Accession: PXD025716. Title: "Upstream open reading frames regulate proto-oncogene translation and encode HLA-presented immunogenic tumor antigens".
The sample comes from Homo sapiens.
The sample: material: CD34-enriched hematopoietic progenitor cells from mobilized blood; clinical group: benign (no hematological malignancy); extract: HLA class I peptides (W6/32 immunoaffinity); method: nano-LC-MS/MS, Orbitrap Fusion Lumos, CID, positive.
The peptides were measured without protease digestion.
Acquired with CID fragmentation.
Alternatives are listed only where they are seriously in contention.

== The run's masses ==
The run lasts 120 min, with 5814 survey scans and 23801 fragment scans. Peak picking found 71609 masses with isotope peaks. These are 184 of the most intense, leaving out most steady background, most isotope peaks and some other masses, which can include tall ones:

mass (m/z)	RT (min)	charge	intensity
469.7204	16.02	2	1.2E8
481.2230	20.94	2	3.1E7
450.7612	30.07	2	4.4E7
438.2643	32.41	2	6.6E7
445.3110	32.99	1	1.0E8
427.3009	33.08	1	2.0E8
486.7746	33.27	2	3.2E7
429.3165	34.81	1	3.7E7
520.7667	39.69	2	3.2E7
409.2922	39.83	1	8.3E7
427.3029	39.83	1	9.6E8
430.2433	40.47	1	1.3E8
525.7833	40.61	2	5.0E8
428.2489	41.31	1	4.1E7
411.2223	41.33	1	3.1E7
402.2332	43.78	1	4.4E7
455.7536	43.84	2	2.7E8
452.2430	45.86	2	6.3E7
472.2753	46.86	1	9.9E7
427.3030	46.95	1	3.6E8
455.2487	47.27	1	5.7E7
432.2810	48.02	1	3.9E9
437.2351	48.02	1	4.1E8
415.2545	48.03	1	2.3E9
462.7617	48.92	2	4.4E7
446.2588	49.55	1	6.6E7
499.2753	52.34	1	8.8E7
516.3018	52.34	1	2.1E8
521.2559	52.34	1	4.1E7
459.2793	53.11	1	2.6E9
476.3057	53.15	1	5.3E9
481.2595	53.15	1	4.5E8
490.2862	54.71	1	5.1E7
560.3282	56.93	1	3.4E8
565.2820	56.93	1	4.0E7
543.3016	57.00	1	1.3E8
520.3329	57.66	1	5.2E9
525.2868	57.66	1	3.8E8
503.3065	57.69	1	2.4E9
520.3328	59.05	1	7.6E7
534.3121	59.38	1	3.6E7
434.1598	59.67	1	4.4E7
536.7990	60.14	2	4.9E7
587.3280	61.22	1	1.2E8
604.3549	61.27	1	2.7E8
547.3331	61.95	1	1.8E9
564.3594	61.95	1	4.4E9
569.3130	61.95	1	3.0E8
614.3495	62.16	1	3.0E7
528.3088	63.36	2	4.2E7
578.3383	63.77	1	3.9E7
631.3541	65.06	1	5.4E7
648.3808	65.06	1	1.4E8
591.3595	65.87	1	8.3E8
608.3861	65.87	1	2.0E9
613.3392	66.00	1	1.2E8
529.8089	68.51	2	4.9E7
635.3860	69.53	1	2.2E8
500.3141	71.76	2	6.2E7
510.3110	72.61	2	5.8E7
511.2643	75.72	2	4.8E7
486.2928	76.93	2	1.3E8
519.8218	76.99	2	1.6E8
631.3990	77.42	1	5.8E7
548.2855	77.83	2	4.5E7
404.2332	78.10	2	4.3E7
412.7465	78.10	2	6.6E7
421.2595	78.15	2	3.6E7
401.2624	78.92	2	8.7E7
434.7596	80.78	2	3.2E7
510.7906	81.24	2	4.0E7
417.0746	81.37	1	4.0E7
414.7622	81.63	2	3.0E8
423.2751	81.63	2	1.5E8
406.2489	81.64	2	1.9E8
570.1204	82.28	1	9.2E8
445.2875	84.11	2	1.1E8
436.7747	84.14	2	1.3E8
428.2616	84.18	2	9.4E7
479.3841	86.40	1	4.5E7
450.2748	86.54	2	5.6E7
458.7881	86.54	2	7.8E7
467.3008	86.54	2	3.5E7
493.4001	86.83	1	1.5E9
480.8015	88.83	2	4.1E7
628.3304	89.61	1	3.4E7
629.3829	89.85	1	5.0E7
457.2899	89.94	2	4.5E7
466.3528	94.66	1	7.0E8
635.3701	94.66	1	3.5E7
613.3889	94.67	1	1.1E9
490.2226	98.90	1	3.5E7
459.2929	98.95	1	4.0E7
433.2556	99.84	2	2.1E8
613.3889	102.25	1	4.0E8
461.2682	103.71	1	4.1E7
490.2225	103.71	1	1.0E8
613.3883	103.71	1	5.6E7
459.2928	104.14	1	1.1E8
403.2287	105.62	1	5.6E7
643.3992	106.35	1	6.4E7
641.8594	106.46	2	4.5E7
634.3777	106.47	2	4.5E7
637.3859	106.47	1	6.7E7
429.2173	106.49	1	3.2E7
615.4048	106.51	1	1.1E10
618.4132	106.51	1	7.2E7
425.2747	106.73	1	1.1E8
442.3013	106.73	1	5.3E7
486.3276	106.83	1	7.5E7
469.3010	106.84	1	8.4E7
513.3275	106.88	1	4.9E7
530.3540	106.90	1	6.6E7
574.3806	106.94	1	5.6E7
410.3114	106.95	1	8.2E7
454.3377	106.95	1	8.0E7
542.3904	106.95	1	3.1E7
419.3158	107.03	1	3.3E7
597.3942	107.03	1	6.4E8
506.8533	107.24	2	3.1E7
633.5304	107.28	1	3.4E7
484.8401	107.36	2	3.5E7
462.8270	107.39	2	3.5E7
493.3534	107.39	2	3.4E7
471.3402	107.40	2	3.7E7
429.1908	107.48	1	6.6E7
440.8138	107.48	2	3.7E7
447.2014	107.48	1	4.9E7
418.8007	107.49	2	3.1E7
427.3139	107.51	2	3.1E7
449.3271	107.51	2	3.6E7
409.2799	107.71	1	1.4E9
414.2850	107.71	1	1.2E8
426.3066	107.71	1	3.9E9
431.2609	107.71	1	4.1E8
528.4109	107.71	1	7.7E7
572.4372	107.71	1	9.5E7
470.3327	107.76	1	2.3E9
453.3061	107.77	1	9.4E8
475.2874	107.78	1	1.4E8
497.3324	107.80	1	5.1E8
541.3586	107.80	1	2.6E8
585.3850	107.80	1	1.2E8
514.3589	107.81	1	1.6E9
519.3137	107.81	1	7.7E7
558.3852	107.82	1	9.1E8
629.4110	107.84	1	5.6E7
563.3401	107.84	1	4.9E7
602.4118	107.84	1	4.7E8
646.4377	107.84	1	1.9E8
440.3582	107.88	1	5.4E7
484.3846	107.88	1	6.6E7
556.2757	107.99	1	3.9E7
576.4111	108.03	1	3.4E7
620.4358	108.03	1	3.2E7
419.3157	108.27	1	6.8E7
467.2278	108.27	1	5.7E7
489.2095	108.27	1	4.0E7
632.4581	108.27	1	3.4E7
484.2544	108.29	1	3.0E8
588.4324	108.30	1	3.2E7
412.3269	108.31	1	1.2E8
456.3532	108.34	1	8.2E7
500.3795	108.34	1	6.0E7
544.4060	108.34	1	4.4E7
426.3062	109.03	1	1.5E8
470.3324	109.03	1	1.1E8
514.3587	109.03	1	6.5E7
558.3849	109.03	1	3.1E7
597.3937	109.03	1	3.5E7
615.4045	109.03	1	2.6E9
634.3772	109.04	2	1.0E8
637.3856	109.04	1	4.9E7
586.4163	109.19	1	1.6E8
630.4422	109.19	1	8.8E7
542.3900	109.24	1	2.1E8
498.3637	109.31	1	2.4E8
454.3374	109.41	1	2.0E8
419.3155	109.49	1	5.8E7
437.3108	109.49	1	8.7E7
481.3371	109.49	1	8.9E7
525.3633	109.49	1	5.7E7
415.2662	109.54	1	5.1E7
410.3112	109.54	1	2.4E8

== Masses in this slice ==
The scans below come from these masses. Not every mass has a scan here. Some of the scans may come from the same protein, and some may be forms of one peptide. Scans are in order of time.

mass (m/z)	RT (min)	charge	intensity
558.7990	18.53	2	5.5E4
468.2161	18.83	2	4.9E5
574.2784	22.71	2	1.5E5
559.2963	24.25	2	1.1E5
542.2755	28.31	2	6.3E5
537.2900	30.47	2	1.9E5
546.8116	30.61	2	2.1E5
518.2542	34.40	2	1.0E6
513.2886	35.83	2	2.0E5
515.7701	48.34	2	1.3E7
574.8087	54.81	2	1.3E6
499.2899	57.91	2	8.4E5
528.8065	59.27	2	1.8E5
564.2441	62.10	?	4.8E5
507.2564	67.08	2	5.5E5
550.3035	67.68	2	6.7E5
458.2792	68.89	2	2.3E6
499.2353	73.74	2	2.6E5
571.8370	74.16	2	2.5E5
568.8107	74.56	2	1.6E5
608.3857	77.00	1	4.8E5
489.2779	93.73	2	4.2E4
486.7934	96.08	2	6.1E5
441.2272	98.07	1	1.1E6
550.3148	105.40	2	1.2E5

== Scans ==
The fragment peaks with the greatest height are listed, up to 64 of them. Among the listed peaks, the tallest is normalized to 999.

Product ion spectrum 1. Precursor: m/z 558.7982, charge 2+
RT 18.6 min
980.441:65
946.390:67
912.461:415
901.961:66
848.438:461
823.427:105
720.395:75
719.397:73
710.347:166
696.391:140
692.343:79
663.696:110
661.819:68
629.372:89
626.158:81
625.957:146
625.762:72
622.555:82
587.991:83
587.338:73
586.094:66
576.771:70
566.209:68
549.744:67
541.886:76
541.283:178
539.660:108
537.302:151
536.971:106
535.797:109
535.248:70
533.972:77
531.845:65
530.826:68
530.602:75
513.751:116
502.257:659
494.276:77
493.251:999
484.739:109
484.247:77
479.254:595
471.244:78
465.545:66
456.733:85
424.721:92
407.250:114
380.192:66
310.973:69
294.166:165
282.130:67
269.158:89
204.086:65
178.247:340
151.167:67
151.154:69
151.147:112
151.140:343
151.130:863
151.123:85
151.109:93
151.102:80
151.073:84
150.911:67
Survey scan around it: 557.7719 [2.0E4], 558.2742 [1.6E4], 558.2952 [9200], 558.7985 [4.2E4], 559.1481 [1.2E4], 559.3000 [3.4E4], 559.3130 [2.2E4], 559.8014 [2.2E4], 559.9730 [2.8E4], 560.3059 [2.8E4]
Marked peaks: 269.158 y2 +HL | 710.347 y6 | 823.427 y7 +I | 294.166 b2 +HR | 407.250 b3 +I | 719.397 b6 +PTN | 848.438 b7 +E | 424.721 b7²⁺ | 493.251 b8²⁺ +H | 380.192 y3-H2O | 692.343 y6-H2O | 587.338 b5-H2O | 484.247 b8-H2O²⁺ | 484.739 b8-NH3²⁺
Peptide call: HRIPTNEHL
Confidence: confident, 99%
Competing matches: none

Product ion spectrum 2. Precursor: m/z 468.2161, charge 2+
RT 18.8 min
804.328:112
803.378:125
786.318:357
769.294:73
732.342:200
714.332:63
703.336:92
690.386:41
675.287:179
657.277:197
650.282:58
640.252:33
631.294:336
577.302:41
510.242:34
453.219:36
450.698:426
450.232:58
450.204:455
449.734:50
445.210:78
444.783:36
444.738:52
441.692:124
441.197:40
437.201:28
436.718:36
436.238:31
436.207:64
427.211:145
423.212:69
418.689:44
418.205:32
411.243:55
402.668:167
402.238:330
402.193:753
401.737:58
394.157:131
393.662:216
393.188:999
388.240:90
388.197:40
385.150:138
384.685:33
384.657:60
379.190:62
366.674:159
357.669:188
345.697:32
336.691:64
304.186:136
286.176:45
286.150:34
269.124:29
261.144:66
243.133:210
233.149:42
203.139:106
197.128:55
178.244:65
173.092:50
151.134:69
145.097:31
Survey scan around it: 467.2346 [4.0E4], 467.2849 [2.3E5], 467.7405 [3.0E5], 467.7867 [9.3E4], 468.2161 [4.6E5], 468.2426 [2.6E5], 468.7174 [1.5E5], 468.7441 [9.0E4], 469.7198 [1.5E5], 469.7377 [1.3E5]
Marked peaks: 261.144 y2 +EL | 650.282 y6 | 286.150 b2 +ER | 675.287 b6 | 804.328 b7 +E | 402.668 b7²⁺ | 243.133 y2-H2O | 269.124 b2-NH3 | 453.219 b4-H2O | 510.242 b5-H2O | 657.277 b6-H2O | 786.318 b7-H2O | 393.662 b7-H2O²⁺ | 394.157 b7-NH3²⁺
Peptide call: ERANGM(+15.99)EL
Confidence: leaning, 80%
Competing matches: ERM(+15.99)NQEI, doubtful, 5%
Likely interfering peptide: HHEAGVTAL/2 at m/z 467.74, with 203.139 y2 | 304.186 y3 | 631.294 b6 | 732.342 b7 | 803.378 b8

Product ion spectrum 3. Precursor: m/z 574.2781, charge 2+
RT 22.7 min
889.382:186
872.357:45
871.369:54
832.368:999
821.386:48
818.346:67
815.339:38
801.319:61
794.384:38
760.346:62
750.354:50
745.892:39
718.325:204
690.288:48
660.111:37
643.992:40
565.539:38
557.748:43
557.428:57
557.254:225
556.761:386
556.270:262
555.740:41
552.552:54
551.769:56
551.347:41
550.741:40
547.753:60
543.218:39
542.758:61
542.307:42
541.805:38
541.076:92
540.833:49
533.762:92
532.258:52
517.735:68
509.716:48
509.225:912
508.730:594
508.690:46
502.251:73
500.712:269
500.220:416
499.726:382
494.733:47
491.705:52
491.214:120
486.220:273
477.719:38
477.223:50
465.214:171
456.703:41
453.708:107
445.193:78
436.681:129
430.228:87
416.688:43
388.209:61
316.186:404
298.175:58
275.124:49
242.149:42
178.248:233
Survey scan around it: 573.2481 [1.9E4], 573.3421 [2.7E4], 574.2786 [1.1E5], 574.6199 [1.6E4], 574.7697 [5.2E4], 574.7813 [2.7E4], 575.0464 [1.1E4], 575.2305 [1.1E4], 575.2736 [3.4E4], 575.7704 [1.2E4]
Marked peaks: 316.186 y3 +PSL | 430.228 y4 +N | 760.346 y7 +NTD | 275.124 b2 +HH | 388.209 b3 +I | 502.251 b4 +N | 718.325 b6 +TD | 832.368 b7 +N | 416.688 b7²⁺ | 465.214 b8²⁺ +P | 508.730 b9²⁺ +S | 298.175 y3-H2O | 815.339 b7-NH3 | 456.703 b8-NH3²⁺ | 499.726 b9-H2O²⁺ | 500.220 b9-NH3²⁺
Peptide call: HHINTDNPSL
Confidence: confident, 99%
Competing matches: none

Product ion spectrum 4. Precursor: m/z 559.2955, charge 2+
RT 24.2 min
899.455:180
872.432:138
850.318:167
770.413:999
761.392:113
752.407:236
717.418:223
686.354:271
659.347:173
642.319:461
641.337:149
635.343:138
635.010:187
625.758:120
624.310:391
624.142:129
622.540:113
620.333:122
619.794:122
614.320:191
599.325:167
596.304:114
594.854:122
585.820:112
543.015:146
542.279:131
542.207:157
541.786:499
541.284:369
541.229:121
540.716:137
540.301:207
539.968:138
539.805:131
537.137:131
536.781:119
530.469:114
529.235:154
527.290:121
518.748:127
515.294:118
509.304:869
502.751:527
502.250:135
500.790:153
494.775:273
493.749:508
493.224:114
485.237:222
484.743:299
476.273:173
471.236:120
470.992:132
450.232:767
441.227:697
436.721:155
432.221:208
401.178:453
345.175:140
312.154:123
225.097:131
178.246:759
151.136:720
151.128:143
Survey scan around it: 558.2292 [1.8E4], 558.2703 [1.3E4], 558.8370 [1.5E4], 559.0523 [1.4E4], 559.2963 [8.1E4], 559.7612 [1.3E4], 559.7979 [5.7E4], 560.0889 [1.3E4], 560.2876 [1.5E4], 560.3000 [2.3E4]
Marked peaks: 476.273 y4 | 717.418 y6 +QL | 494.775 y8²⁺ +RD | 401.178 b3 +ERD | 529.235 b4 +Q | 642.319 b5 +L | 770.413 b6 +K | 899.455 b7 +E | 450.232 b7²⁺ | 493.749 b8²⁺ +S | 624.310 b5-H2O | 752.407 b6-H2O | 441.227 b7-H2O²⁺ | 484.743 b8-H2O²⁺ | 485.237 b8-NH3²⁺ | 345.175 int. KES
Peptide call: ERDQLKESL
Confidence: confident, 99%
Competing matches: none

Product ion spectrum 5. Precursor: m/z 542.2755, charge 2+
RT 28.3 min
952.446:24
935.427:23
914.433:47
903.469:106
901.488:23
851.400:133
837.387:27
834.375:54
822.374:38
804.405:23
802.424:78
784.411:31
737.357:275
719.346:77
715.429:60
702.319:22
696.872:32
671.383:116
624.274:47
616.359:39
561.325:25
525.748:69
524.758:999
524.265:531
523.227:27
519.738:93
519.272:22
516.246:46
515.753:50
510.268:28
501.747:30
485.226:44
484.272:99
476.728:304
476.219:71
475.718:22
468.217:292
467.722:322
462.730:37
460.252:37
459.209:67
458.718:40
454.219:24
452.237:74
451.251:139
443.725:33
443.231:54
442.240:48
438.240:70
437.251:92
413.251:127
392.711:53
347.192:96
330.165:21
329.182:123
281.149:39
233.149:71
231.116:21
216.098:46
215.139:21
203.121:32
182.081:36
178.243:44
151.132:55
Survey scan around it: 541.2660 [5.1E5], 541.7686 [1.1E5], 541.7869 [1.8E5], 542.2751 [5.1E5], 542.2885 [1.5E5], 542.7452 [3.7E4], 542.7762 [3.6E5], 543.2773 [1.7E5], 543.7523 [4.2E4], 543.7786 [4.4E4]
Marked peaks: 233.149 y2 +TL | 347.192 y3 +N | 561.325 y5 +TI | 523.227 b4 | 624.274 b5 +T | 737.357 b6 +I | 851.400 b7 +N | 952.446 b8 +T | 476.728 b8²⁺ | 215.139 y2-H2O | 329.182 y3-H2O | 330.165 y3-NH3 | 719.346 b6-H2O | 834.375 b7-NH3 | 935.427 b8-NH3 | 467.722 b8-H2O²⁺ | 468.217 b8-NH3²⁺
Peptide call: QHQETINTL
Confidence: confident, 99%
Competing matches: none

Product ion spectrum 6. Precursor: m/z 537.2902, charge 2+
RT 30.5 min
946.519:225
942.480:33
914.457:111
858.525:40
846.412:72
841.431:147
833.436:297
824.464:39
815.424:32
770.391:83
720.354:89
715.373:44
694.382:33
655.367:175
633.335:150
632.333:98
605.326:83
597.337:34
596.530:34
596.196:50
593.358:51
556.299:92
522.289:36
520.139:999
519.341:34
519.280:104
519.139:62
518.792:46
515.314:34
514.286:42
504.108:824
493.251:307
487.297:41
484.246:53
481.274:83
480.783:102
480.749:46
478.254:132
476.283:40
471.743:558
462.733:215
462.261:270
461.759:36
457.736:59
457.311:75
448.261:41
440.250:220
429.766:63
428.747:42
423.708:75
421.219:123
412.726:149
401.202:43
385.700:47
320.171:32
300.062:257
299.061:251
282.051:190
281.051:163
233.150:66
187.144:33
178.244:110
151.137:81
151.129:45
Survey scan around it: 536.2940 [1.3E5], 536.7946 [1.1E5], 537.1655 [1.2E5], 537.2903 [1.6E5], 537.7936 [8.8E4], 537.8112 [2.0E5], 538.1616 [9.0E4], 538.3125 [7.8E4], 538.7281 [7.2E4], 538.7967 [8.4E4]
Marked peaks: 233.150 y2 +TL | 320.171 b2 +YR | 556.299 b4 +HV | 655.367 b5 +V | 770.391 b6 +D | 385.700 b6²⁺ | 841.431 b7 +A | 421.219 b7²⁺ | 942.480 b8 +T | 471.743 b8²⁺ | 401.202 y4-H2O | 462.733 b8-H2O²⁺
Peptide call: YRHVVDATL
Confidence: confident, 99%
Competing matches: none
Likely interfering peptide: KLIDRTESL/2 at m/z 537.81, with 605.326 y5 | 720.354 y6 | 833.436 y7 | 946.519 y8

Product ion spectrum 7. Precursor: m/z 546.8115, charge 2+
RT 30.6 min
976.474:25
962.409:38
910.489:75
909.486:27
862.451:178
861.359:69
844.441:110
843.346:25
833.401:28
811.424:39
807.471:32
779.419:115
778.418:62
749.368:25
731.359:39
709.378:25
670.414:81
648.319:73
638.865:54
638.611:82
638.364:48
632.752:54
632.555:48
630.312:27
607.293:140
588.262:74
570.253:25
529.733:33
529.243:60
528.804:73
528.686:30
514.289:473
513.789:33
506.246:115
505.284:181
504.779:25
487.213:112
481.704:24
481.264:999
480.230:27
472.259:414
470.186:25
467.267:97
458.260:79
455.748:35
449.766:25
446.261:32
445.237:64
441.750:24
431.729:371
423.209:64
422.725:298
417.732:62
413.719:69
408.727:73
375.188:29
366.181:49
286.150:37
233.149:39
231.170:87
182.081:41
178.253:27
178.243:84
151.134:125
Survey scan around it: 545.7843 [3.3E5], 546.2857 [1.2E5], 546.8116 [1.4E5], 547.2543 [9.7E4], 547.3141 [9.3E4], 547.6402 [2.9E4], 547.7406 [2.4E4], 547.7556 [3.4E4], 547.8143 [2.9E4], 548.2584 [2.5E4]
Marked peaks: 231.170 y2 +VL | 670.414 y6 | 807.471 y7 +H | 286.150 b2 +ER | 423.209 b3 +H | 648.319 b5 +PQ | 749.368 b6 +T | 375.188 b6²⁺ | 862.451 b7 +I | 431.729 b7²⁺ | 481.264 b8²⁺ +V | 630.312 b5-H2O | 731.359 b6-H2O | 366.181 b6-H2O²⁺ | 844.441 b7-H2O | 422.725 b7-H2O²⁺ | 472.259 b8-H2O²⁺
Peptide call: ERHPQTIVL
Confidence: confident, 99%
Competing matches: none

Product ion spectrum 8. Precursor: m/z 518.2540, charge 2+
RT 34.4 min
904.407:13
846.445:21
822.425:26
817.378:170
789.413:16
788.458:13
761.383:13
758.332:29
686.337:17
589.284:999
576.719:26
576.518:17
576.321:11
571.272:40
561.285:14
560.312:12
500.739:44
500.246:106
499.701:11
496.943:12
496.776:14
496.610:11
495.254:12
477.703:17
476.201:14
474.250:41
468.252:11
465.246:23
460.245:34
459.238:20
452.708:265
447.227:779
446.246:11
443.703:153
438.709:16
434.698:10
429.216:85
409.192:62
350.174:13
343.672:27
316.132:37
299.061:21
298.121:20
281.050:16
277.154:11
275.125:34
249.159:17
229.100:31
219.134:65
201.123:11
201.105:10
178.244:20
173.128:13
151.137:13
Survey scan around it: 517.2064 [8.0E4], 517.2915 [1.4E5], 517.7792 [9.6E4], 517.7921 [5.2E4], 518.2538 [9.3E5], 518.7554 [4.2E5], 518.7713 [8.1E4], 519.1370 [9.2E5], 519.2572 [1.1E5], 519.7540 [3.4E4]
Marked peaks: 219.134 y2 +SL | 350.174 y3 +M | 447.227 y4 +P | 560.312 y5 +I | 761.383 y7 +SN | 275.125 b2 +HH | 476.201 b4 +SN | 589.284 b5 +I | 686.337 b6 +P | 343.672 b6²⁺ | 817.378 b7 +M | 409.192 b7²⁺ | 904.407 b8 +S | 452.708 b8²⁺ | 201.123 y2-H2O | 429.216 y4-H2O | 571.272 b5-H2O | 443.703 b8-H2O²⁺ | 561.285 a5 | 201.105 int. PM-CO | 229.100 int. PM | 298.121 int. PMS-H2O | 316.132 int. PMS
Peptide call: HHSNIPMSL
Confidence: confident, 99%
Competing matches: none

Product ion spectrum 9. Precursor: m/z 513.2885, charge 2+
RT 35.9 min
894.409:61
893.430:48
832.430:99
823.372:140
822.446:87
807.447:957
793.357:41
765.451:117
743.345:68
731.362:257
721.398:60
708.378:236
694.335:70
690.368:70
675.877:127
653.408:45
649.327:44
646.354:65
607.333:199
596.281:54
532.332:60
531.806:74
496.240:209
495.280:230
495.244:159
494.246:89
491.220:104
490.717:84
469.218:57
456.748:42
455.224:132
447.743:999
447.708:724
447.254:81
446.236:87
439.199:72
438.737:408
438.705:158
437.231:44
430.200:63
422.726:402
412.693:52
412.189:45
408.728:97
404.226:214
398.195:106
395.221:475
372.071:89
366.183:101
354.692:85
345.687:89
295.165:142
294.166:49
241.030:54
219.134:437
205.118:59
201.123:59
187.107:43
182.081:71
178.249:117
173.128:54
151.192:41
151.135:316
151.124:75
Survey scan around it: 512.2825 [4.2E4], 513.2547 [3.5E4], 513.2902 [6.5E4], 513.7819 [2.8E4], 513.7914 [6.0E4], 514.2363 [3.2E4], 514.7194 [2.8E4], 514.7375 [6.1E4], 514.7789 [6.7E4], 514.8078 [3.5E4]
Marked peaks: 219.134 y2 +SL | 532.332 y5 +LTV | 294.166 b2 +RH | 494.246 b4 +AE | 607.333 b5 +L | 708.378 b6 +T | 354.692 b6²⁺ | 807.447 b7 +V | 404.226 b7²⁺ | 447.743 b8²⁺ +S | 201.123 y2-H2O | 295.165 b5-H2O²⁺ | 690.368 b6-H2O | 345.687 b6-H2O²⁺ | 395.221 b7-H2O²⁺ | 438.737 b8-H2O²⁺ | 187.107 int. VS
Peptide call: RHAELTVSL
Confidence: confident, 98%
Competing matches: none

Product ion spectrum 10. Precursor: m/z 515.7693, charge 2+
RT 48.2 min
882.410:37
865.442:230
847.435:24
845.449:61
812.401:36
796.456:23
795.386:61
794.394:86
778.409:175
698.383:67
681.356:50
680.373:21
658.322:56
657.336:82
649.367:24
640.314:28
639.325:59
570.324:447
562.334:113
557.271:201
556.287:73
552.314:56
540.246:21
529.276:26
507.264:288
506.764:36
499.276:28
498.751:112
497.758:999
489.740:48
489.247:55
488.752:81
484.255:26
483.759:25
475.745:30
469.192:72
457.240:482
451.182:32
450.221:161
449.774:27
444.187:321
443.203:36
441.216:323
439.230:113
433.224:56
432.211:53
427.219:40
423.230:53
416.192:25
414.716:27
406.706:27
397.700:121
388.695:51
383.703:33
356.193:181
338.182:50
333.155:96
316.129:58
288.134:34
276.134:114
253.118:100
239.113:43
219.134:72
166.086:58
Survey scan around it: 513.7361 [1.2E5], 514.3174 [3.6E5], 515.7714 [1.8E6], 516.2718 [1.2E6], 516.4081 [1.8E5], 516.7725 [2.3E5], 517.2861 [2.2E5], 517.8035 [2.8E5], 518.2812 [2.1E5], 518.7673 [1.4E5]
Marked peaks: 219.134 y2 +SL | 356.193 y3 +H | 457.240 y4 +T | 570.324 y5 +L | 698.383 y6 +Q | 845.449 y7 +F | 423.230 y7²⁺ | 333.155 b3 +QGF | 812.401 b7 | 406.706 b7²⁺ | 450.221 b8²⁺ +S | 338.182 y3-H2O | 439.230 y4-H2O | 552.314 y5-H2O | 680.373 y6-H2O | 681.356 y6-NH3 | 414.716 y7-NH3²⁺ | 316.129 b3-NH3 | 443.203 b4-H2O | 444.187 b4-NH3 | 556.287 b5-H2O | 557.271 b5-NH3 | 657.336 b6-H2O | 658.322 b6-NH3 | 794.394 b7-H2O | 397.700 b7-H2O²⁺ | 882.410 b8-NH3 | 441.216 b8-H2O²⁺ | 506.764 precursor-H2O²⁺ | 239.113 int. TH | 276.134 int. FQ
Peptide call: QGFQLTHSL
Confidence: confident, 99%
Competing matches: none
Likely interfering peptide: HPTIISESF/2 at m/z 515.76, with 166.086 y1 | 253.118 y2 | 469.192 y4 | 562.334 b5 | 649.367 b6 | 778.409 b7 | 865.442 b8

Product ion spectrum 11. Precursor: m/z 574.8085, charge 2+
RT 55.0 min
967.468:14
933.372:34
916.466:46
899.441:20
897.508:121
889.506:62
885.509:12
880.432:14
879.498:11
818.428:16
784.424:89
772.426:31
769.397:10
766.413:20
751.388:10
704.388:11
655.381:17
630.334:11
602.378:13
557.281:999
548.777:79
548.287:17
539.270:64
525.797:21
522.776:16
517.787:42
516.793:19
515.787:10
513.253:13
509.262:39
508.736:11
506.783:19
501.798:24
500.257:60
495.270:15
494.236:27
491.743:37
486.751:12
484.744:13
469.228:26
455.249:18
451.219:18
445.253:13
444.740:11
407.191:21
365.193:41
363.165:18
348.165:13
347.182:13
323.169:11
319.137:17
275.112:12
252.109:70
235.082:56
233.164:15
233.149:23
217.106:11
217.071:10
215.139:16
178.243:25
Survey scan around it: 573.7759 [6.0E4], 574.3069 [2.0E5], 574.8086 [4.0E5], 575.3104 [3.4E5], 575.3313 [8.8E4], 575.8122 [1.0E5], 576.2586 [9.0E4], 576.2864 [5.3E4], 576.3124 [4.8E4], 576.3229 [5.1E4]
Marked peaks: 233.149 y2 +TL | 655.381 y5 +KFF | 784.424 y6 +E | 897.508 y7 +L | 517.787 y8²⁺ +H | 252.109 b2 +NH | 365.193 b3 +L | 494.236 b4 +E | 769.397 b6 +KF | 916.466 b7 +F | 509.262 b8²⁺ +T | 215.139 y2-H2O | 766.413 y6-H2O | 879.498 y7-H2O | 235.082 b2-NH3 | 347.182 b3-H2O | 348.165 b3-NH3 | 751.388 b6-H2O | 899.441 b7-NH3 | 500.257 b8-H2O²⁺
Peptide call: NHLEKFFTL
Confidence: confident, 99%
Competing matches: none

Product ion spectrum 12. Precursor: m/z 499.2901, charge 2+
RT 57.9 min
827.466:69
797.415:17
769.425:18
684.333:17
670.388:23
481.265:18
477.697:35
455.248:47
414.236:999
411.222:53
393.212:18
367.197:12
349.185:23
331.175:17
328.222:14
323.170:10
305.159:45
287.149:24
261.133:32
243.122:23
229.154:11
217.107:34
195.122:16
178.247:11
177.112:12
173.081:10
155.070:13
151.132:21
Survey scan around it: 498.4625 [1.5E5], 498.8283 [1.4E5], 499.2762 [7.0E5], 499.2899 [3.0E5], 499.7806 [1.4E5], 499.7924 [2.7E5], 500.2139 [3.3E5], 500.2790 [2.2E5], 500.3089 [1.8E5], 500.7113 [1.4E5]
Marked peaks: 229.154 y2 +PL | 827.466 y7 | 414.236 y7²⁺ | 769.425 b7
Peptide call: GLPEKPFPL
Confidence: leaning, 75%
Competing matches: anything else, doubtful, 25%

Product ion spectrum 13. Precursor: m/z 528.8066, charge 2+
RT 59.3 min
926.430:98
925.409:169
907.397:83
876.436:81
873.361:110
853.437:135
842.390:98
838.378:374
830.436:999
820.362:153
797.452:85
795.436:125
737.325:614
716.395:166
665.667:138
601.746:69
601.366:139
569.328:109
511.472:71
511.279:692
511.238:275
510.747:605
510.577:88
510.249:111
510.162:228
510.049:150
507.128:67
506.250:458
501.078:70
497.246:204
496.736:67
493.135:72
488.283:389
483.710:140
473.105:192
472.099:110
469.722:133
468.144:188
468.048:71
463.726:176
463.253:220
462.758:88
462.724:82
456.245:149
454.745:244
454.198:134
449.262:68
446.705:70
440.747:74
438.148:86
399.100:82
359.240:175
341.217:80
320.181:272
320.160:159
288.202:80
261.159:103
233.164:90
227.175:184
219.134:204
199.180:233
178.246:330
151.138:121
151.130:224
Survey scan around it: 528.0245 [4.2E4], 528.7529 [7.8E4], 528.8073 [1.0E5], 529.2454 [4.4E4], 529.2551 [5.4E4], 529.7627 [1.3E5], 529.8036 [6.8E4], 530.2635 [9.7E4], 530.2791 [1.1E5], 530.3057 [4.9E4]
Marked peaks: 288.202 y2 +RL | 359.240 y3 +A | 488.283 y4 +E | 601.366 y5 +L | 716.395 y6 +D | 830.436 y7 +N | 227.175 b2 +LL | 341.217 b3 +N | 456.245 b4 +D | 569.328 b5 +L | 463.253 b8²⁺ +EAR | 454.745 b8-NH3²⁺ | 199.180 a2
Peptide call: LLNDLEARL
Confidence: confident, 99%
Competing matches: none

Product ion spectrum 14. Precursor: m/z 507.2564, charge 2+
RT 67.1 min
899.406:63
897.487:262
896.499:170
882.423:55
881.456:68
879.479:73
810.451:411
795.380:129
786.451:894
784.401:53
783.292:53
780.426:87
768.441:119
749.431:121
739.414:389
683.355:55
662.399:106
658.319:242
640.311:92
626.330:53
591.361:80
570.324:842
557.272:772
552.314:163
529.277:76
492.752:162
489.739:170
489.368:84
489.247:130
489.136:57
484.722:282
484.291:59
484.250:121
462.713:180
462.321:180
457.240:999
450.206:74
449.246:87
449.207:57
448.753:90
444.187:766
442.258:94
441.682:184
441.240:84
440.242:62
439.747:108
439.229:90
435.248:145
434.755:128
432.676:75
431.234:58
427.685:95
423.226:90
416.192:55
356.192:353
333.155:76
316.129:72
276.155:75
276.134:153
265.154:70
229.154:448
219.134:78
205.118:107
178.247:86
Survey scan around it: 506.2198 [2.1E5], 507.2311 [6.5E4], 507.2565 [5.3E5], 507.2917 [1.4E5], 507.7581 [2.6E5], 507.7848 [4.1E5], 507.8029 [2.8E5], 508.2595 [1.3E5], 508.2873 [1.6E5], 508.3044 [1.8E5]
Against scan 10, this peptide measures about 17.03 Da lighter. Recurring here: that scan's y2, y3, y4, y5 and y7²⁺. Moved by the same mass: scan 10's b3 to 316.129, b7 to 795.380.
Marked peaks: 219.134 y2 +SL | 356.192 y3 +H | 457.240 y4 +T | 570.324 y5 +L | 423.226 y7²⁺ +FQ | 316.129 b3 +(-17.03)-QGF | 444.187 b4 +Q | 557.272 b5 +L | 658.319 b6 +T | 795.380 b7 +H | 439.229 y4-H2O | 552.314 y5-H2O | 640.311 b6-H2O | 416.192 a4 | 529.277 a5 | 276.134 int. FQ | 333.155 int. GFQ
Peptide call: (-17.03)-QGFQLTHSL
Confidence: confident, 99%
Competing matches: none
Likely interfering peptide: FLDHIIASV/2 at m/z 507.78, with 205.118 y2 | 276.155 y3 | 626.330 b5 | 739.414 b6 | 810.451 b7 | 897.487 b8

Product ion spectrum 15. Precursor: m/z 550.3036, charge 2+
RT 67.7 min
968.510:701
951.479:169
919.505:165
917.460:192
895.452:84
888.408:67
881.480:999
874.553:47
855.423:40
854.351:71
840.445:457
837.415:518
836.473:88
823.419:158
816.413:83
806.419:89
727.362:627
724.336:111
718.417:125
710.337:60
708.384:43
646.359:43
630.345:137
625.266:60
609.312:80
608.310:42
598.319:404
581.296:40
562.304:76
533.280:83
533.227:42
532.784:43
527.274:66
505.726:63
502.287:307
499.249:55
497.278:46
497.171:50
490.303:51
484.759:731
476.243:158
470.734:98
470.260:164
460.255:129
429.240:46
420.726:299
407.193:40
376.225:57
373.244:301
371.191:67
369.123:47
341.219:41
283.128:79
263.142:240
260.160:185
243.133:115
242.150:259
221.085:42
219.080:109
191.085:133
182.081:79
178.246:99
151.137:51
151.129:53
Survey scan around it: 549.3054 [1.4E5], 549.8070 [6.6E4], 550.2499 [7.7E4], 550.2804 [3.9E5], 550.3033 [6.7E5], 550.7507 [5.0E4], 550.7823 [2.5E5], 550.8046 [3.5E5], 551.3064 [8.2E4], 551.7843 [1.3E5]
Marked peaks: 260.160 y2 +QL | 373.244 y3 +L | 502.287 y4 +E | 630.345 y5 +Q | 341.219 b3 +LLN | 470.260 b4 +E | 598.319 b5 +Q | 727.362 b6 +E | 840.445 b7 +L | 968.510 b8 +Q | 242.150 y2-H2O | 243.133 y2-NH3 | 855.423 y7-H2O | 581.296 b5-NH3 | 710.337 b6-NH3 | 823.419 b7-NH3 | 951.479 b8-NH3 | 371.191 int. QEL | 499.249 int. QELQ
Peptide call: LLNEQELQL
Confidence: confident, 99%
Competing matches: none
Likely interfering peptide: SMYDKVLML/2 at m/z 550.28, with 219.080 b2 | 263.142 y2 | 376.225 y3 | 497.171 b4 | 625.266 b5 | 718.417 y6 | 724.336 b6 | 837.415 b7 | 881.480 y7

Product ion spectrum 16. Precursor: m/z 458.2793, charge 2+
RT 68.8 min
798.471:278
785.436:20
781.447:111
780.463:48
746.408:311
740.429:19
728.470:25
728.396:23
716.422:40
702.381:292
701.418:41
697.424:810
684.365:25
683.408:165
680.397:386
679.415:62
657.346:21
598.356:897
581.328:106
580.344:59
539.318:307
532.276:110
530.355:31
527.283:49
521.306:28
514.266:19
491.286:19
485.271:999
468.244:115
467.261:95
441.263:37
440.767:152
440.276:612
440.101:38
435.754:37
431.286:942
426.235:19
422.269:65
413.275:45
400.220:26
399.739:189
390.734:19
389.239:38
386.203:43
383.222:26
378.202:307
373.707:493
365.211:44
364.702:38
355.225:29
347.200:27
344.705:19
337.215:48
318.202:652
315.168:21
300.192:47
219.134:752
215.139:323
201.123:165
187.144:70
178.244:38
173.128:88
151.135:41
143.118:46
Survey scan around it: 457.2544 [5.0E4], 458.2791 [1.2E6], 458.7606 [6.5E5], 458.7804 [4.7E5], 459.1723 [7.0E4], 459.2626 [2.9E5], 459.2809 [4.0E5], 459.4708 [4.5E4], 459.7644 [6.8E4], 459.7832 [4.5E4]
Marked peaks: 219.134 y2 +TV | 318.202 y3 +V | 431.286 y4 +L | 530.355 y5 +V | 701.418 y7 +GN | 215.139 b2 +TL | 386.203 b4 +GN | 485.271 b5 +V | 598.356 b6 +L | 697.424 b7 +V | 798.471 b8 +T | 201.123 y2-H2O | 300.192 y3-H2O | 413.275 y4-H2O | 683.408 y7-H2O | 467.261 b5-H2O | 468.244 b5-NH3 | 580.344 b6-H2O | 581.328 b6-NH3 | 679.415 b7-H2O | 680.397 b7-NH3 | 780.463 b8-H2O | 781.447 b8-NH3 | 187.144 a2
Peptide call: TLGNVLVTV
Confidence: confident, 99%
Competing matches: none
Likely interfering peptide: GLPGTLYPV/2 at m/z 458.76, with 378.202 y3 | 426.235 b5 | 491.286 y4 | 539.318 b6 | 702.381 b7 | 746.408 y7

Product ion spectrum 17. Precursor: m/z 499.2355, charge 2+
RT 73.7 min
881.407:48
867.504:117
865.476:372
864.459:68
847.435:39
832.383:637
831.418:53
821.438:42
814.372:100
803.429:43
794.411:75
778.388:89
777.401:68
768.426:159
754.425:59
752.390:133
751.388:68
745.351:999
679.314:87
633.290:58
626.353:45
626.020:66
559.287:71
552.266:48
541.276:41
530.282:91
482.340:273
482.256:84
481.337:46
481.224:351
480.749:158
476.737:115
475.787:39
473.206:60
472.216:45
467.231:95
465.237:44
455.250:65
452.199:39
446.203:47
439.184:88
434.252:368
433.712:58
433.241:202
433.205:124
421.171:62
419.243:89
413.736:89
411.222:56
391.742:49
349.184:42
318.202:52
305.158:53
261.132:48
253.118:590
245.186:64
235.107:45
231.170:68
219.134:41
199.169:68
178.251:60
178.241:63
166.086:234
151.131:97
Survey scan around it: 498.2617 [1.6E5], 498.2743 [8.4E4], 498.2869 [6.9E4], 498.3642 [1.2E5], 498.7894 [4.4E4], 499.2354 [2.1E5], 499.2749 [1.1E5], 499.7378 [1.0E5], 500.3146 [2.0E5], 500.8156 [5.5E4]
Marked peaks: 166.086 y1 +F | 253.118 y2 +S | 439.184 y4 +GE | 552.266 y5 +L | 446.203 b4 | 559.287 b5 +L | 745.351 b7 +GE | 832.383 b8 +S | 235.107 y2-H2O | 421.171 y4-H2O | 541.276 b5-H2O | 814.372 b8-H2O
Peptide call: NPFSLGESF
Confidence: confident, 99%
Competing matches: none

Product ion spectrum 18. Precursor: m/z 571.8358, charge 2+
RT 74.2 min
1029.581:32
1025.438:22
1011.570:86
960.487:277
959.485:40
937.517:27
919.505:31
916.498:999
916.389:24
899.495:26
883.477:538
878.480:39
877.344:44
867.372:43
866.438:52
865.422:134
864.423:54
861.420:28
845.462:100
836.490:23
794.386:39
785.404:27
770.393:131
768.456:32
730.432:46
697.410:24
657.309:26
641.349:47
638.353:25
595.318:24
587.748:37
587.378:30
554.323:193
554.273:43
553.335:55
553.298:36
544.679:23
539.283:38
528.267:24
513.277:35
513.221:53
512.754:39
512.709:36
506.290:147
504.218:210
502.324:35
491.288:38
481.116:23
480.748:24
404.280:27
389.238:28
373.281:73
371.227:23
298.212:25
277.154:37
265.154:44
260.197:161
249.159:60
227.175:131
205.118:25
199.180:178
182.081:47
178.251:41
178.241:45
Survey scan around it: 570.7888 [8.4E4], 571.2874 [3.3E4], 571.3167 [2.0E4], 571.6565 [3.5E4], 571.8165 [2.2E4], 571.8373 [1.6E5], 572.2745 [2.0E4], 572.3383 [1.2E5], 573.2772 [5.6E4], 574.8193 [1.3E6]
Marked peaks: 260.197 y2 +KL | 373.281 y3 +I | 502.324 y4 +E | 730.432 y6 +DL | 845.462 y7 +D | 916.498 y8 +A | 1029.581 y9 +L | 227.175 b2 +LL | 298.212 b3 +A | 528.267 b5 +DD | 641.349 b6 +L | 770.393 b7 +E | 883.477 b8 +I | 1011.570 b9 +K | 506.290 b9²⁺ | 199.180 a2 | 371.227 int. EIK
Peptide call: LLADDLEIKL
Confidence: confident, 99%
Competing matches: none

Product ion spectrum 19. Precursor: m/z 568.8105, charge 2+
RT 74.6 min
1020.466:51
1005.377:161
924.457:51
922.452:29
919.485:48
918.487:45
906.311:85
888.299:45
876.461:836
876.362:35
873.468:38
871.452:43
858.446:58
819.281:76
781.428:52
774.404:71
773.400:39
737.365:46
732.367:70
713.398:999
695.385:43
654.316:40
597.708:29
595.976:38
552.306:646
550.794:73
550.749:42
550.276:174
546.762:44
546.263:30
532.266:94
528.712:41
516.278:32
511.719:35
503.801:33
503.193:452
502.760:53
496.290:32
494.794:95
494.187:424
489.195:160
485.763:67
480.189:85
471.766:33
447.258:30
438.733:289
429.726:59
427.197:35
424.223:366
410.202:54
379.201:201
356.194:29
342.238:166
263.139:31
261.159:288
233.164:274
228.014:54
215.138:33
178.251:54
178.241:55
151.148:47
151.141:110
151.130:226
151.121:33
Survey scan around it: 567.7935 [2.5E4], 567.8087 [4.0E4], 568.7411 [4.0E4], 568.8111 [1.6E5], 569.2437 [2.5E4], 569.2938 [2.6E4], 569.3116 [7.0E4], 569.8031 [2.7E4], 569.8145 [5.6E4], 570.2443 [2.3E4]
Marked peaks: 356.194 y3 +HTV | 713.398 y6 +PFL | 876.461 y7 +Y | 438.733 y7²⁺ | 261.159 b2 +FL | 424.223 b3 +Y | 781.428 b6 +PFL | 918.487 b7 +H | 695.385 y6-H2O | 858.446 y7-H2O | 429.726 y7-H2O²⁺ | 233.164 a2 | 919.485 b7 13C
Peptide call: FLYPFLHTV
Confidence: confident, 98%
Competing matches: none

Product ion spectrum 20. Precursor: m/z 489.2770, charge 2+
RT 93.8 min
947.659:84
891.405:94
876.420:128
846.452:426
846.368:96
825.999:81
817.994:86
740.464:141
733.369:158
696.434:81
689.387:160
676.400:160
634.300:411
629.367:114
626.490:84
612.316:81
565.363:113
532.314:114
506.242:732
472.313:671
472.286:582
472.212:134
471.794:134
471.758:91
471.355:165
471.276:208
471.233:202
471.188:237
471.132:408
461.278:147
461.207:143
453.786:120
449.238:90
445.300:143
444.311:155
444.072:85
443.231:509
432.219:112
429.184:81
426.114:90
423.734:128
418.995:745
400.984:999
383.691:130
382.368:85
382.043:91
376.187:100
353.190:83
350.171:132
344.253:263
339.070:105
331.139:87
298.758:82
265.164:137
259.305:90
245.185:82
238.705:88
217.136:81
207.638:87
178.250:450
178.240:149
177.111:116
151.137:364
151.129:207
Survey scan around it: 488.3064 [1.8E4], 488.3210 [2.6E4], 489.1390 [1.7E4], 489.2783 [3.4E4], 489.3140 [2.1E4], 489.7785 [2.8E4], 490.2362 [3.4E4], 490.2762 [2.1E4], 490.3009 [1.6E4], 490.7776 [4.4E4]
Marked peaks: 245.185 y2 +LL | 344.253 y3 +V | 472.313 y4 +Q | 676.400 y6 +GF | 506.242 b5 | 634.300 b6 +Q | 733.369 b7 +V | 846.452 b8 +L
Peptide call: GMIGFQVLL
Confidence: confident, 99%
Competing matches: none

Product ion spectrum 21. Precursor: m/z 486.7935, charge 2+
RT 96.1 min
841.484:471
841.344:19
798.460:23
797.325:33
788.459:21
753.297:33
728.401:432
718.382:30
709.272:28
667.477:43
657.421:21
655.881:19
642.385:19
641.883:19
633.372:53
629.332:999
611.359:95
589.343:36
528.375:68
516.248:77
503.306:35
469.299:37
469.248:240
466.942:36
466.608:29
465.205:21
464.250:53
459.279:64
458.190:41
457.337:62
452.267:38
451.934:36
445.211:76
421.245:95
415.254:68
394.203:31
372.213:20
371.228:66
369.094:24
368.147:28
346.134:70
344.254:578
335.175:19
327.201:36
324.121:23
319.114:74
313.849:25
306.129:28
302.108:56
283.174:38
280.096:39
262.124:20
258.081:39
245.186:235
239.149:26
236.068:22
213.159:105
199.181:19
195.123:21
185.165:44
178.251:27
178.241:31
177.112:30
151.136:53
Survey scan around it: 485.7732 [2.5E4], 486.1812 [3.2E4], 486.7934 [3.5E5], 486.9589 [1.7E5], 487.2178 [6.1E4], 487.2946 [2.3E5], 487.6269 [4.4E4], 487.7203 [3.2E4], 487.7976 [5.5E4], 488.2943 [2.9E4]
Marked peaks: 245.186 y2 +LI | 344.254 y3 +V | 457.337 y4 +L | 528.375 y5 +A | 657.421 y6 +E | 788.459 y7 +M | 445.211 b4 | 516.248 b5 +A | 629.332 b6 +L | 728.401 b7 +V | 841.484 b8 +L | 185.165 int. LV-CO | 213.159 int. LV
Peptide call: ALMEALVLI
Confidence: confident, 99%
Competing matches: none

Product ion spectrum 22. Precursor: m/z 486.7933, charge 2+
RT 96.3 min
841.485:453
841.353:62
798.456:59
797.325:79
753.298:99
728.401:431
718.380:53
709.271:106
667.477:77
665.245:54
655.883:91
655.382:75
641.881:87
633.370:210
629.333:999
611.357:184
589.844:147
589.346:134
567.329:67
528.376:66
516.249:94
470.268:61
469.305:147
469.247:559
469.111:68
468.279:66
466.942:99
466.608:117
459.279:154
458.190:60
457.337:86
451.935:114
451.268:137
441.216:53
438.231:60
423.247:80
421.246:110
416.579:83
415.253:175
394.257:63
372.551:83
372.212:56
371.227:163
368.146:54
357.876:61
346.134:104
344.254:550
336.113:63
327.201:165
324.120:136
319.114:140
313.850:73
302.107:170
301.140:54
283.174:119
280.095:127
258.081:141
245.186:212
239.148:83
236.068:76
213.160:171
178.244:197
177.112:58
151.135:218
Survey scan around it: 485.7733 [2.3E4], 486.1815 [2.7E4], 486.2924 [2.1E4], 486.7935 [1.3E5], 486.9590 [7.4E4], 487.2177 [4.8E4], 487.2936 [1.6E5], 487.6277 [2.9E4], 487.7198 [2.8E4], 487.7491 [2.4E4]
The same precursor as scan 21 and at about the same time. Shared peaks include that scan's b5, b6, b7, b8, y2, y3, y4 and y5.
Marked peaks: 245.186 y2 +LI | 344.254 y3 +V | 457.337 y4 +L | 528.376 y5 +A | 516.249 b5 | 629.333 b6 +L | 728.401 b7 +V | 841.485 b8 +L
Peptide call: ALMEALVLI
Confidence: confident, 99%
Competing matches: none

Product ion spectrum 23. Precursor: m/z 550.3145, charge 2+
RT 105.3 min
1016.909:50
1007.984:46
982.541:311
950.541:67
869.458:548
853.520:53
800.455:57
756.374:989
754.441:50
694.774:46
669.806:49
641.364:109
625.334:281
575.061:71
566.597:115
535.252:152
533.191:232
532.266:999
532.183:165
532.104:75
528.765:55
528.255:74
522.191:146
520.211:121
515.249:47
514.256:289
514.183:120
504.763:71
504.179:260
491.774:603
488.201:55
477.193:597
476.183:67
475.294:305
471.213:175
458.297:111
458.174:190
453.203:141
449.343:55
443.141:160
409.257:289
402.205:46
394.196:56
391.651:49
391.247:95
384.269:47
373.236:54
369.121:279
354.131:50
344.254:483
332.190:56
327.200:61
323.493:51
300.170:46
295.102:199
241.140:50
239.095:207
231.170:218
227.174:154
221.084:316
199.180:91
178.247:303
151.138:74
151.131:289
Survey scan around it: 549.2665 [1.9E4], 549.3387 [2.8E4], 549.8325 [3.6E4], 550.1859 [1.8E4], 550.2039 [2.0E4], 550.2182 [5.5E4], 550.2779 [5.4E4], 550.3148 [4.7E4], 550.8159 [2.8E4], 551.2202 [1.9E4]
Marked peaks: 231.170 y2 +LV | 344.254 y3 +I | 475.294 y4 +M | 800.455 y7 +PEV | 300.170 b2 +WL | 625.334 b5 +PEV | 756.374 b6 +M | 869.458 b7 +I | 982.541 b8 +L
Peptide call: WLPEVMILV
Confidence: confident, 99%
Competing matches: none

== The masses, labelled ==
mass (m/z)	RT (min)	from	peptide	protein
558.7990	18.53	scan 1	HRIPTNEHL	TRRAP
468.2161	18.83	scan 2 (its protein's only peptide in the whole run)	ERANGM(+15.99)EL (uncertain)	TRA2A (or a close relative), if the peptide is right (rests on one peptide)
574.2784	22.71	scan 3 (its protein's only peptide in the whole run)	HHINTDNPSL	PARP3 (rests on one peptide)
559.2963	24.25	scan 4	ERDQLKESL	CENPE
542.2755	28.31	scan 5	QHQETINTL	CENPE
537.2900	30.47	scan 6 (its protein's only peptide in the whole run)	YRHVVDATL	EXOSC7 (rests on one peptide)
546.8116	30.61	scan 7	ERHPQTIVL	TTC19
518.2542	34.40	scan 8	HHSNIPMSL	USP34
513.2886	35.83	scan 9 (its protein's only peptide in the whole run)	RHAELTVSL	RBM43 (rests on one peptide)
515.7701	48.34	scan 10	QGFQLTHSL	TUBB (or a close relative)
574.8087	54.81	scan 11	NHLEKFFTL	DOCK8
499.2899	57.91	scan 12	GLPEKPFPL (uncertain)	PLCB2, if the peptide is right
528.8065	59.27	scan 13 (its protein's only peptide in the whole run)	LLNDLEARL	RAB11FIP4 (rests on one peptide)
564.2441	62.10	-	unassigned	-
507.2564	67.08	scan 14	(-17.03)-QGFQLTHSL	TUBB (or a close relative)
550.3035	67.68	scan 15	LLNEQELQL	XPO5
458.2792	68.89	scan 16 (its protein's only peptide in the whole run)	TLGNVLVTV	EXOC1 (rests on one peptide)
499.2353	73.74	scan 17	NPFSLGESF	ARFGAP2
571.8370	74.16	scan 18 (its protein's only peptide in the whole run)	LLADDLEIKL	EVI2B (rests on one peptide)
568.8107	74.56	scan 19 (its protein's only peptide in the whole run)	FLYPFLHTV	CNOT9 (rests on one peptide)
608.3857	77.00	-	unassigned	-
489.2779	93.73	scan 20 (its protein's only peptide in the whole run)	GMIGFQVLL	RHD (or a close relative) (rests on one peptide)
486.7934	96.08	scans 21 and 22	ALMEALVLI	XPO5
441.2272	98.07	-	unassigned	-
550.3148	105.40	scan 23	WLPEVMILV	AAGAB

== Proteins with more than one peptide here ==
- Scans 4 and 5: 2 peptides of Centromere-associated protein E (CENPE, Q02224). These scans cover residues 975-983 and 1904-1912 of its 2701 residues.
- Scans 15, 21 and 22: 2 peptides of Exportin-5 (XPO5, Q9HAV4). These scans cover residues 257-265 and 647-655 of its 1204 residues.